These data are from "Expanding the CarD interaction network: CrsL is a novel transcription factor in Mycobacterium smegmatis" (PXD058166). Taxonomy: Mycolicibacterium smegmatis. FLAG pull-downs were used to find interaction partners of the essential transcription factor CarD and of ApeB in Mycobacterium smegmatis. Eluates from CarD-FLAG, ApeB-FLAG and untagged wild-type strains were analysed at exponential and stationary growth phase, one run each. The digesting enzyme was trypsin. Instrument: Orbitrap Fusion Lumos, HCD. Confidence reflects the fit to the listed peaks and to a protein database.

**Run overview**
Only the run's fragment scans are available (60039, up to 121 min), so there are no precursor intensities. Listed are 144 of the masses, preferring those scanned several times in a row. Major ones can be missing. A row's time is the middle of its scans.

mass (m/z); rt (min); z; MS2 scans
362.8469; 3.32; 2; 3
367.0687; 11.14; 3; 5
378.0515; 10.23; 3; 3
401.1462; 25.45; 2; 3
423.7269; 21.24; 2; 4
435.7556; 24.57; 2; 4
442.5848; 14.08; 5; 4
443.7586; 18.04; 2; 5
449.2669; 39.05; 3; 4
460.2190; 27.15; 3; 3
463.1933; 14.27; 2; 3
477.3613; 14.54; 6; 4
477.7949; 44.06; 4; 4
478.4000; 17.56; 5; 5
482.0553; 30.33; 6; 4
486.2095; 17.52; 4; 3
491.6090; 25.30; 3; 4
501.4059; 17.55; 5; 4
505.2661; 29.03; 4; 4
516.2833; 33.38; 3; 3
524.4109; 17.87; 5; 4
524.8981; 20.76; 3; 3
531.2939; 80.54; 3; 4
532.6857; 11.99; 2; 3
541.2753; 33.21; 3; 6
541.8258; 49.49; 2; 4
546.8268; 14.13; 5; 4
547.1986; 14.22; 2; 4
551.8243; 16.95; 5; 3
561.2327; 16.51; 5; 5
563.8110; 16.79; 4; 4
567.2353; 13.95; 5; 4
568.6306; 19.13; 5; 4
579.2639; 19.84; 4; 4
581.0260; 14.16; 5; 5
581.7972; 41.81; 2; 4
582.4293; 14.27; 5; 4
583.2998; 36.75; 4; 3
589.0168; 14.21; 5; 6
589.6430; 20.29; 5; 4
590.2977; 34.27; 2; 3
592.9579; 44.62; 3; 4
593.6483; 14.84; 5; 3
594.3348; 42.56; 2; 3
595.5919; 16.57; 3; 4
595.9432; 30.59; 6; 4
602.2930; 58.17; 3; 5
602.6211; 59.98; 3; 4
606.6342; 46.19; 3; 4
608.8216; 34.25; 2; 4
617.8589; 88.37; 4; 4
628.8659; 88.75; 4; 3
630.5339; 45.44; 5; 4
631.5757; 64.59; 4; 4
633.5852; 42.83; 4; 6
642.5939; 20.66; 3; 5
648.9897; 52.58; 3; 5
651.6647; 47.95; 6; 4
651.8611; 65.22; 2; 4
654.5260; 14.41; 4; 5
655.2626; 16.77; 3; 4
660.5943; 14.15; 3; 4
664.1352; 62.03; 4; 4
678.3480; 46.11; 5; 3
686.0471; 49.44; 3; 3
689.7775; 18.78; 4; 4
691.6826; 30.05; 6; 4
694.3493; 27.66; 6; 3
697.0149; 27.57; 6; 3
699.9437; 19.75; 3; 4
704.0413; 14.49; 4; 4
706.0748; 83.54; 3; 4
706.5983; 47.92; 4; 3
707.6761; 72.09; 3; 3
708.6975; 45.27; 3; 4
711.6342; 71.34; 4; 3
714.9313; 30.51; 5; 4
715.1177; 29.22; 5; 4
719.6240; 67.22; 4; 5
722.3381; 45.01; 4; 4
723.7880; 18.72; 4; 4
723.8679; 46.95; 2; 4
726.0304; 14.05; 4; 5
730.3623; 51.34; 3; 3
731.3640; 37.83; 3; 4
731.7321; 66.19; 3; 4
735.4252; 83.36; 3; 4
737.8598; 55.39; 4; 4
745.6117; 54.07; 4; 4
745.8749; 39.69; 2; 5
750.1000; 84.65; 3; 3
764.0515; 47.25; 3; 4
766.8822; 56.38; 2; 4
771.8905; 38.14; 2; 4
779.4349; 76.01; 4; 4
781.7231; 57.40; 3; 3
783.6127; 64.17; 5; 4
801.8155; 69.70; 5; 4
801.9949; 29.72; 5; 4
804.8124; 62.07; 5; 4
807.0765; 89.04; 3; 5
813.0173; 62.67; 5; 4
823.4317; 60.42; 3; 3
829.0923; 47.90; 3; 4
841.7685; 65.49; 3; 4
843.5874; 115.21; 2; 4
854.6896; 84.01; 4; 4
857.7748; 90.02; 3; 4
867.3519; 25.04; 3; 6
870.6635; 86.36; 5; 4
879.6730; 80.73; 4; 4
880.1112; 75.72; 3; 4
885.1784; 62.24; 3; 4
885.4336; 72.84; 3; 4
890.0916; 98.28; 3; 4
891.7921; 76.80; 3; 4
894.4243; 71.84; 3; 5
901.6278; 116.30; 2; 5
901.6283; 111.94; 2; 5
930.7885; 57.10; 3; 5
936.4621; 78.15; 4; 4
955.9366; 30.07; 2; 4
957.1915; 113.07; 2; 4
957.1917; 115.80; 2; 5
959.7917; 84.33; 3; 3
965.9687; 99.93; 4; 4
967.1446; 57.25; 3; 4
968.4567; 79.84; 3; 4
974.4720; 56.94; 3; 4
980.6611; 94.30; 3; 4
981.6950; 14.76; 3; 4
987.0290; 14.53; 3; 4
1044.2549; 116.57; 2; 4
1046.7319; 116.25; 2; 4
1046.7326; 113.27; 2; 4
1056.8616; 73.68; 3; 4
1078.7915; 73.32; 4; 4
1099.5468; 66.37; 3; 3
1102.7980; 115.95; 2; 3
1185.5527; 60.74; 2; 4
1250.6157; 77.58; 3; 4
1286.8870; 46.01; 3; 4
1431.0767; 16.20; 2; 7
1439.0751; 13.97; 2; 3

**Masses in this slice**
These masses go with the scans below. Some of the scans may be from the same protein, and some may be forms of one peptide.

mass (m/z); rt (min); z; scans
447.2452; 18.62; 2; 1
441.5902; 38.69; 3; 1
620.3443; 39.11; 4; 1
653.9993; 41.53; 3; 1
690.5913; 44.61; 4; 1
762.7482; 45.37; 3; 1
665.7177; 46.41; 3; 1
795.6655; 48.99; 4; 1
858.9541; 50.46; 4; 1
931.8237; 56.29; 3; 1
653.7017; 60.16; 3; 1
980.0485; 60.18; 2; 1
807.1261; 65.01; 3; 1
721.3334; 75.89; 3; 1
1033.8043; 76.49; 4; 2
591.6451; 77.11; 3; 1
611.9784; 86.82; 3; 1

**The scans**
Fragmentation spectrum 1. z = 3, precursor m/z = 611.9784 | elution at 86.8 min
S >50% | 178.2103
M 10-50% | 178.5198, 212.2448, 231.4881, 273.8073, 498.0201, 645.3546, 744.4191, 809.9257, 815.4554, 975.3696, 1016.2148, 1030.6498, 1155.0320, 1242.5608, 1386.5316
Peak labels: 645.35 [y5]; 744.42 [y6 +V]; 815.46 [y7 +A]
First choice: SFVDADEIAAAVDELIR
Conf.: 60%
Alternative assignments: none close
Source protein: Membrane-anchored thioredoxin-like protein (Thiol-disulfide interchange related protein) (MSMEI_6026, I7FUB2), if the peptide is right

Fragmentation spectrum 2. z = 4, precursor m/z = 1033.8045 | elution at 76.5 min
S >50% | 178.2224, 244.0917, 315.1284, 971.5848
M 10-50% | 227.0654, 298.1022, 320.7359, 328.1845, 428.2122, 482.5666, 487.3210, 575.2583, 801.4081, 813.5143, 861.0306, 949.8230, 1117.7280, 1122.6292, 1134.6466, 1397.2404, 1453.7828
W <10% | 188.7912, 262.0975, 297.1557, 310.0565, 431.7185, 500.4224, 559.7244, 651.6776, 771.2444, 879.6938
Peak labels: 487.32 [y4]; 813.51 [y7 +NLV]; 971.58 [y9 +GT]; 1134.65 [y10 +Y]; 244.09 [b2 +DQ]; 315.13 [b3 +A]; 428.21 [b4 +I]; 227.07 [b2-NH3]; 298.10 [b3-NH3]; 297.16 [internal PAQ]
First choice: DQAIVTDNGVTIIGYTDLAGRLPAQSSQLYGTNLVNLLK
Conf.: 60%
Alternative assignments: none close
Source protein: NAD(P) transhydrogenase subunit alpha (MSMEI_0106, I7FCH0), if the peptide is right

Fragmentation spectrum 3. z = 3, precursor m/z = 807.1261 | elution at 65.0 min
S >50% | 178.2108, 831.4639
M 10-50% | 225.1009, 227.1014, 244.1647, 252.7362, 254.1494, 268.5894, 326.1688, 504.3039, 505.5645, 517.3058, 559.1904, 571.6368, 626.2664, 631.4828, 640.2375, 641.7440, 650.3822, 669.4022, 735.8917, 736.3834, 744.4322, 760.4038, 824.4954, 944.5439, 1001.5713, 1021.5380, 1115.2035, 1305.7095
Peak labels: 517.31 [y5]; 744.43 [y8 +GGL]; 831.46 [y9 +S]; 944.54 [y10 +L]; 1001.57 [y11 +G]; 669.40 [b7]; 1305.71 [b13]
First choice: AAISGLRPPVLDDLGLSGGLASLAR
Conf.: 90%
Alternative assignments: none close
Source protein: histidine kinase (MSMEI_1457, I7F8P2)

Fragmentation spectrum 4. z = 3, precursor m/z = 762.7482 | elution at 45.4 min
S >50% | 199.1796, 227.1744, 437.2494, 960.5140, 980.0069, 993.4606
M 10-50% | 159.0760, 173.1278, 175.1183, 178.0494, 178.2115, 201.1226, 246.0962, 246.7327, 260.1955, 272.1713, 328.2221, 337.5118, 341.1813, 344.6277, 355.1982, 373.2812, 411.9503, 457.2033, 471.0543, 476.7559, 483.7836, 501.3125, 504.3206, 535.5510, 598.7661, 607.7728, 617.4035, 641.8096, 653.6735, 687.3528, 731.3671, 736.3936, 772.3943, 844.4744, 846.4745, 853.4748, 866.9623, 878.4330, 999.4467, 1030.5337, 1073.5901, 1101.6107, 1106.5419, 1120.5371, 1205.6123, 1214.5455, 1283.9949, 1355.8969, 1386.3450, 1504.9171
Peak labels: 175.12 [y1 +R]; 501.31 [y4 +VVQ]; 731.37 [y6 +DD]; 878.43 [y7 +F]; 993.46 [y8 +D]; 1106.54 [y9 +L]; 1205.61 [y10 +V]; 866.96 [y15++]; 980.01 [y17++ +PE]; 653.67 [y17+++]; 1030.53 [y18++ +T]; 687.35 [y18+++]; 227.17 [b2 +LL]; 328.22 [b3 +T]; 736.39 [y13-H2O++]; 199.18 [a2]; 355.20 [internal PEK]
First choice: LLTPEKDGKVVLDFDDVVQR
Conf.: 99%
Alternative assignments: none close
Source protein: NAD(P) transhydrogenase subunit alpha (MSMEI_0106, I7FCH0)

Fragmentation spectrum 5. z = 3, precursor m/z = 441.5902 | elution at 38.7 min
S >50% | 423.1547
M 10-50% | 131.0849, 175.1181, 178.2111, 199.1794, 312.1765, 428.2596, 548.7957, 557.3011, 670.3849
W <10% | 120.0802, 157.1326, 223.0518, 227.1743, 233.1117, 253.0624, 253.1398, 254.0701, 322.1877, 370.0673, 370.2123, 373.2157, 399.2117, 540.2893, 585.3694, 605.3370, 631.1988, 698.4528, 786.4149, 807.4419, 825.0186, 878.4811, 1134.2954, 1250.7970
Peak labels: 175.12 [y1 +R]; 428.26 [y4 +PGV]; 557.30 [y5 +E]; 670.38 [y6 +L]; 807.44 [y7 +H]; 878.48 [y8 +A]; 548.80 [y10++ +AF]; 605.34 [y11++ +L]; 227.17 [b2 +IL]; 199.18 [a2]; 322.19 [internal AHL]; 120.08 [F immonium]
First choice: ILAFAHLEPGVR
Conf.: 99%
Alternative assignments: none close
Source protein: Acyl-CoA dehydrogenase domain protein (MSMEG_6512, A0R6D7)

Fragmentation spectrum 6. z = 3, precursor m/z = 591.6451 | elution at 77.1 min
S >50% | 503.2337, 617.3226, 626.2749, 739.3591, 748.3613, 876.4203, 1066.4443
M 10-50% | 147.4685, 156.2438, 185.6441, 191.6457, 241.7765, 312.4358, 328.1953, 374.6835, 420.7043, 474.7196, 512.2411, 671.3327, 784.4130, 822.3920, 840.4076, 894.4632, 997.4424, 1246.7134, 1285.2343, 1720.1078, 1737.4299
Peak labels: 617.32 [y5]; 748.36 [y6 +M]; 374.68 [y6++]; 876.42 [y8 +GA]; 784.41 [b9]
First choice: ISAGLAAEALGAMEEALR
Conf.: 60%
Alternative assignments: none close
Source protein: Acyl-CoA dehydrogenase domain protein (MSMEG_6512, A0R6D7), if the peptide is right

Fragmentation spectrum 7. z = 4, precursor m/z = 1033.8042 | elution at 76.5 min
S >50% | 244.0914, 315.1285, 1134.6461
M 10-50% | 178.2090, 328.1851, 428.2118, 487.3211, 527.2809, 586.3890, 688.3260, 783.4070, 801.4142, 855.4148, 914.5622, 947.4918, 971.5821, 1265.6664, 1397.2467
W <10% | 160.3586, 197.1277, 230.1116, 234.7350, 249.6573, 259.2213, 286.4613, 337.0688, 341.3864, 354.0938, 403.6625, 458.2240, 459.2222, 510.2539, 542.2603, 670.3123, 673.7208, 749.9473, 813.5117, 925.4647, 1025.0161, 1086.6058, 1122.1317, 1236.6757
Peak labels: 487.32 [y4]; 586.39 [y5 +V]; 813.51 [y7 +NL]; 914.56 [y8 +T]; 971.58 [y9 +G]; 1134.65 [y10 +Y]; 1086.61 [y20++]; 1122.13 [y21++ +A]; 244.09 [b2 +DQ]; 315.13 [b3 +A]; 428.21 [b4 +I]; 527.28 [b5 +V]; 510.25 [b5-NH3]
First choice: DQAIVTDNGVTIIGYTDLAGRLPAQSSQLYGTNLVNLLK
Conf.: 90%
Alternative assignments: none close
Source protein: NAD(P) transhydrogenase subunit alpha (MSMEI_0106, I7FCH0)

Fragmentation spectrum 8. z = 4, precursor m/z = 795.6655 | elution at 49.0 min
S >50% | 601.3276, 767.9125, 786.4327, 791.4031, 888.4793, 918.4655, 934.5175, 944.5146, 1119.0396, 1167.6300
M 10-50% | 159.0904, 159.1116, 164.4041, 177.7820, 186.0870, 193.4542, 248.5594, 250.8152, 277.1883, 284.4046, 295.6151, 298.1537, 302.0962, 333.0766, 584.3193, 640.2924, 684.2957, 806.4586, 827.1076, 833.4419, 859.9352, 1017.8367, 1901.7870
Peak labels: 786.43 [y7]; 1167.63 [y12]; 584.32 [y12++]; 767.91 [y16++]; 302.10 [b3 +DGE]; 684.30 [b6-H2O]; 791.40 [prec-NH3++++]; 159.09 [W immonium]
First choice: DGEITWPPPPVQVSAAPAAQPAAAAPGVKEEK
Conf.: 60%
Alternative assignments: none close
Source protein: NAD(P) transhydrogenase subunit alpha (MSMEI_0106, I7FCH0), if the peptide is right

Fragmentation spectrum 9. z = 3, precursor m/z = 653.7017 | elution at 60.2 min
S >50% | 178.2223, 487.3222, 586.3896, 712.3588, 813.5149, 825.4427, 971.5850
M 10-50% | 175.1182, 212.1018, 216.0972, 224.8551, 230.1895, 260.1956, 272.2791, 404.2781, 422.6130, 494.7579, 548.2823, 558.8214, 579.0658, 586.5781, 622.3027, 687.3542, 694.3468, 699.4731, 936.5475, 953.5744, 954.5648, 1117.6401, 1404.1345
Compared with scan 7, this peptide measures about 2173.10 Da lighter. Shared peaks include that scan's y4, y5, y7 and y9.
Peak labels: 260.20 [y2 +LK]; 487.32 [y4 +NL]; 586.39 [y5 +V]; 699.47 [y6 +L]; 813.51 [y7 +N]; 971.59 [y9 +GT]; 712.36 [b7]; 825.44 [b8 +L]; 953.57 [y9-H2O]; 954.56 [y9-NH3]; 558.82 [y10-H2O++]; 694.35 [b7-H2O]; 216.10 [internal QS]
First choice: LPAQSSQLYGTNLVNLLK
Conf.: 90%
Alternative assignments: none close
Source protein: NAD(P) transhydrogenase subunit alpha (MSMEI_0106, I7FCH0)

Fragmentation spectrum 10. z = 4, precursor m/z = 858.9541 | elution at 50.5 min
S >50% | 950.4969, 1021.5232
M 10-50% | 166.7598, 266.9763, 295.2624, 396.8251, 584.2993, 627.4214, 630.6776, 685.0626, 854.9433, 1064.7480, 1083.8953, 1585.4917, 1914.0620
Peak labels: -
First choice: not identified

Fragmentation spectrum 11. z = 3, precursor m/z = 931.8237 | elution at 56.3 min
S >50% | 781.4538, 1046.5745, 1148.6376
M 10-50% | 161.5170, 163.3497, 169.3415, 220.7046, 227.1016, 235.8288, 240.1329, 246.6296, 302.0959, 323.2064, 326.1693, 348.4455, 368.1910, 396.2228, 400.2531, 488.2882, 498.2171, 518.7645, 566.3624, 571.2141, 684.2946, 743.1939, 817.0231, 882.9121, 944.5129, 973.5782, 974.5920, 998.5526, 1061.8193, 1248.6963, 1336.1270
Peak labels: 400.25 [y4]; 781.45 [y9]; 1148.64 [y13]; 1046.57 [y23++]; 302.10 [b3 +DGE]; 498.22 [b5-H2O]; 684.29 [b6-H2O]; 240.13 [internal AAP]; 368.19 [internal PAAQ]
First choice: DGEITWPPPPVQVSAAPAAQPAAAAPGVK
Conf.: 60%
Alternative assignments: none close
Source protein: NAD(P) transhydrogenase subunit alpha (MSMEI_0106, I7FCH0), if the peptide is right

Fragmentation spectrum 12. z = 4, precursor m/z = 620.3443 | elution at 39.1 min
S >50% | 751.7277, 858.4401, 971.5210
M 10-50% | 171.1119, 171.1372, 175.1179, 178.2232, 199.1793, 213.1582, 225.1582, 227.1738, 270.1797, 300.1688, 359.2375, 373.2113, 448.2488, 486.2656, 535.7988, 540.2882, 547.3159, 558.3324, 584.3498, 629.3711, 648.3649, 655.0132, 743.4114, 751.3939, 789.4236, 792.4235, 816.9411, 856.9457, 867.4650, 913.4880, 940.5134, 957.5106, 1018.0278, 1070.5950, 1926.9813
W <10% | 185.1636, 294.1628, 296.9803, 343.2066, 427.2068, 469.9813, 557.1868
Peak labels: 175.12 [y1 +R]; 448.25 [y4 +TAT]; 547.32 [y5 +V]; 648.36 [y6 +T]; 373.21 [y7++ +P]; 792.42 [y16++]; 856.95 [y17++ +E]; 913.49 [y18++ +L]; 655.01 [y19+++ +H]; 751.39 [y22+++ +AFA]; 227.17 [b2 +IL]; 816.94 [b16++]; 867.47 [b17++ +T]; 957.51 [b19-H2O++]; 199.18 [a2]; 427.21 [internal AFAH]; 751.73 [y22+++ isotope]
First choice: ILAFAHLEPGVRDAAATPTVTATR
Conf.: 90%
Alternative assignments: none close
Source protein: Acyl-CoA dehydrogenase domain protein (MSMEG_6512, A0R6D7)

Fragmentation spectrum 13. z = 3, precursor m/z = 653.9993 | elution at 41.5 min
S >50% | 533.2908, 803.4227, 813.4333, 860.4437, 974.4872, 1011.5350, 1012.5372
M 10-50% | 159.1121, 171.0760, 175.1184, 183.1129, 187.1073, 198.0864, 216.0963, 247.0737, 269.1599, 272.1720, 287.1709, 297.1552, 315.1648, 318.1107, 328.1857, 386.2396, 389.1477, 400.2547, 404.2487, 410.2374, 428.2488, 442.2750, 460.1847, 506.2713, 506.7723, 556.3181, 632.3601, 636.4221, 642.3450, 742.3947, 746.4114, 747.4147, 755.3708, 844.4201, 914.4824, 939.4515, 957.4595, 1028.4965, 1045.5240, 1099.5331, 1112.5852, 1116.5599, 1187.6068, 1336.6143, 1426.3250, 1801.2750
Peak labels: 404.25 [y4]; 533.29 [y5 +E]; 632.36 [y6 +V]; 803.42 [y8 +GN]; 860.44 [y9 +G]; 974.49 [y10 +N]; 1045.52 [y11 +A]; 1116.56 [y12 +A]; 1187.61 [y13 +A]; 216.10 [b3 +AGS]; 315.16 [b4 +V]; 428.25 [b5 +I]; 642.35 [b7 +VD]; 844.42 [b9 +MA]; 386.24 [y4-H2O]; 957.46 [y10-NH3]; 1028.50 [y11-NH3]; 1099.53 [y12-NH3]; 198.09 [b3-H2O]; 297.16 [b4-H2O]; 410.24 [b5-H2O]; 755.37 [b8-H2O]; 287.17 [a4]; 400.25 [a5]; 159.11 [internal SV-CO]; 187.11 [internal SV]; 247.07 [internal DM]; 318.11 [internal DMA]; 328.19 [internal IVD]; 389.15 [internal DMAA]
First choice: AGSVIVDMAAANGGNVEGTVK
Conf.: 99%
Alternative assignments: none close
Source protein: NAD(P) transhydrogenase subunit alpha (MSMEI_0106, I7FCH0)
Likely co-fragmented peptide: IKNYQVVTPTAWNIGPR [z=3] - 175.12 [y1]; 272.17 [y2]; 442.28 [y4]; 556.32 [y5]; 742.39 [y6]; 746.41 [b6]; 813.43 [y7]; 914.48 [y8]; 1011.54 [y9]; 1112.59 [y10]

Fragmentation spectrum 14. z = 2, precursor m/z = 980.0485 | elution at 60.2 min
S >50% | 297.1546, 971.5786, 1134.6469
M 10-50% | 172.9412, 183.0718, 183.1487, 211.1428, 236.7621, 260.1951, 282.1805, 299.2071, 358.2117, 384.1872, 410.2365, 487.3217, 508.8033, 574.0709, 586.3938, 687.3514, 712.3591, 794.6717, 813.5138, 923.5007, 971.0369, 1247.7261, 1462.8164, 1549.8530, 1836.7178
The same neutral mass as scan 9, in a different charge state and at about the same time. Recurring here: that scan's b7, y2, y4, y5, y7 and y9.
Peak labels: 260.20 [y2 +LK]; 487.32 [y4 +NL]; 586.39 [y5 +V]; 813.51 [y7 +NL]; 971.58 [y9 +GT]; 1134.65 [y10 +Y]; 1247.73 [y11 +L]; 1462.82 [y13 +SQ]; 1549.85 [y14 +S]; 923.50 [y17++ +PAQ]; 211.14 [b2 +LP]; 282.18 [b3 +A]; 410.24 [b4 +Q]; 712.36 [b7 +SSQ]; 183.15 [a2]; 971.04 [prec-H2O++]; 297.15 [internal PAQ]; 384.19 [internal PAQS]
First choice: LPAQSSQLYGTNLVNLLK
Conf.: 99%
Alternative assignments: none close
Source protein: NAD(P) transhydrogenase subunit alpha (MSMEI_0106, I7FCH0)

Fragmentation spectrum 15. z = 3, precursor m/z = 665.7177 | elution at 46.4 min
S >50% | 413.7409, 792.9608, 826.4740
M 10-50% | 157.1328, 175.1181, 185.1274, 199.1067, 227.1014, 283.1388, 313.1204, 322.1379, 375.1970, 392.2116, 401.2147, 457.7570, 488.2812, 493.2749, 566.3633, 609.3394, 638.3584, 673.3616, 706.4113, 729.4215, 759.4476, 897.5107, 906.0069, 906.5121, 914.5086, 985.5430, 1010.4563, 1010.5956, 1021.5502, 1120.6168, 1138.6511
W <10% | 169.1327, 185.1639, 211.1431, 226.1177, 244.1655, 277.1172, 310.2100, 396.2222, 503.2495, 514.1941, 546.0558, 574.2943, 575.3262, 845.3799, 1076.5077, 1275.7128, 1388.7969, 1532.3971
Peak labels: 175.12 [y1 +R]; 375.20 [y3 +AE]; 488.28 [y4 +I]; 729.42 [y7 +GAI]; 826.47 [y8 +P]; 413.74 [y8++]; 897.51 [y9 +A]; 1010.60 [y10 +L]; 1138.65 [y12 +GA]; 1275.71 [y13 +H]; 638.36 [y13++]; 1388.80 [y14 +L]; 792.96 [y16++ +PV]; 906.01 [y18++ +PE]; 185.13 [b2 +LA]; 914.51 [b9]; 457.76 [b9++]; 985.54 [b10 +A]; 493.27 [b10++]; 157.13 [a2]; 199.11 [internal PE-CO]; 226.12 [internal APG]; 227.10 [internal PE]; 310.21 [internal PVL]; 575.33 [internal PVLHGA]; 673.36 [internal PEPVLH]; 906.51 [y18++ isotope]
First choice: LAPEPVLHGALAPGAIIAER
Conf.: 99%
Alternative assignments: none close
Source protein: Acyl-CoA dehydrogenase domain protein (MSMEG_6512, A0R6D7)

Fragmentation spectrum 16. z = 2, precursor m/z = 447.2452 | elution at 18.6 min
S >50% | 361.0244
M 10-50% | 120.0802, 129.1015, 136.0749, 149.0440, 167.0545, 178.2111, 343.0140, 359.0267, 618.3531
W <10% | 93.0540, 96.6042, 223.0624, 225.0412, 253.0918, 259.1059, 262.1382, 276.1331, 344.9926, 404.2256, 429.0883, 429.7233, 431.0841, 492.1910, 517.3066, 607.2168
Peak labels: 404.23 [y3 +TQR]; 517.31 [y4 +L]; 618.35 [y5 +T]; 276.13 [b2 +FQ]; 259.11 [b2-NH3]; 120.08 [F immonium]
First choice: FQTLTQR
Conf.: 90%
Alternative assignments: none close
Source protein: Acyl-CoA dehydrogenase domain protein (MSMEG_6512, A0R6D7)

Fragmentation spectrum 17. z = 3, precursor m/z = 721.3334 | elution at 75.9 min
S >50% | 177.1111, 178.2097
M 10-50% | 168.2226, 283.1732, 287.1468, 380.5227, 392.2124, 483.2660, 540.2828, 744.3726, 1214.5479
Peak labels: 483.27 [y5]; 540.28 [y6 +G]; 744.37 [y8 +GF]; 1214.55 [b13]
First choice: GFGGFGFGFDPGAGFGFGPGGPR
Conf.: 60%
Alternative assignments: none close
Source protein: Transcriptional regulator, PadR family protein (MSMEG_6227, A0R5K8), if the peptide is right

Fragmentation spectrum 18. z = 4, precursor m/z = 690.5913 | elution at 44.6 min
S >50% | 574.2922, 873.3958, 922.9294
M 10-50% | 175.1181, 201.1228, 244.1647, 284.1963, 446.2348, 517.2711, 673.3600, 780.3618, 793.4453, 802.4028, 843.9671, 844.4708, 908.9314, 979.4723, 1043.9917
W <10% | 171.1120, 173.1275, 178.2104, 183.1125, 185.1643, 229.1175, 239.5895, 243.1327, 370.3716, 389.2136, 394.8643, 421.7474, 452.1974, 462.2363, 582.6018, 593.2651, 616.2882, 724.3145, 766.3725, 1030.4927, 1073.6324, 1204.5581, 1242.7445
Peak labels: -
First choice: not identified

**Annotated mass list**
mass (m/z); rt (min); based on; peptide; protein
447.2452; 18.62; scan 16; FQTLTQR; Acyl-CoA dehydrogenase domain protein (A0R6D7)
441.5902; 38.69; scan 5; ILAFAHLEPGVR; Acyl-CoA dehydrogenase domain protein (A0R6D7)
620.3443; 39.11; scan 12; ILAFAHLEPGVRDAAATPTVTATR; Acyl-CoA dehydrogenase domain protein (A0R6D7)
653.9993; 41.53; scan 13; AGSVIVDMAAANGGNVEGTVK; NAD(P) transhydrogenase subunit alpha (I7FCH0)
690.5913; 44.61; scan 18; not assigned; -
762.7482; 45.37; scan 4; LLTPEKDGKVVLDFDDVVQR; NAD(P) transhydrogenase subunit alpha (I7FCH0)
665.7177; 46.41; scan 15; LAPEPVLHGALAPGAIIAER; Acyl-CoA dehydrogenase domain protein (A0R6D7)
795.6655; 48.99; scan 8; DGEITWPPPPVQVSAAPAAQPAAAAPGVKEEK (uncertain); NAD(P) transhydrogenase subunit alpha (I7FCH0), if the peptide is right
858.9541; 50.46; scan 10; not assigned; -
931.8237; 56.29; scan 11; DGEITWPPPPVQVSAAPAAQPAAAAPGVK (uncertain); NAD(P) transhydrogenase subunit alpha (I7FCH0), if the peptide is right
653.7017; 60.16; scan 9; LPAQSSQLYGTNLVNLLK; NAD(P) transhydrogenase subunit alpha (I7FCH0)
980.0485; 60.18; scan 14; LPAQSSQLYGTNLVNLLK; NAD(P) transhydrogenase subunit alpha (I7FCH0)
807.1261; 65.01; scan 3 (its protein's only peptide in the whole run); AAISGLRPPVLDDLGLSGGLASLAR; histidine kinase (I7F8P2) (rests on one peptide)
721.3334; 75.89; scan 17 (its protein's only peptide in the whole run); GFGGFGFGFDPGAGFGFGPGGPR (uncertain); Transcriptional regulator, PadR family protein (A0R5K8), if the peptide is right (rests on one peptide)
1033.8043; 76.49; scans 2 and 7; DQAIVTDNGVTIIGYTDLAGRLPAQSSQLYGTNLVNLLK; NAD(P) transhydrogenase subunit alpha (I7FCH0)
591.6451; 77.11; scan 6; ISAGLAAEALGAMEEALR (uncertain); Acyl-CoA dehydrogenase domain protein (A0R6D7), if the peptide is right
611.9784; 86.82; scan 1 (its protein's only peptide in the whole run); SFVDADEIAAAVDELIR (uncertain); Membrane-anchored thioredoxin-like protein (Thiol-disulfide interchange related protein) (I7FUB2), if the peptide is right (rests on one peptide)

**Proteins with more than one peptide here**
- Scans 4, 7, 9, 13 and 14: 4 peptides of NAD(P) transhydrogenase subunit alpha (MSMEI_0106, I7FCH0). These scans cover residues 279-358 of its 513 residues. Scans 2, 8 and 11 may belong here too.
- Scans 5, 12, 15 and 16: 4 peptides of Acyl-CoA dehydrogenase domain protein (MSMEG_6512, A0R6D7). These scans cover residues 77-96, 114-137 and 262-268 of its 369 residues. Scan 6 may belong here too.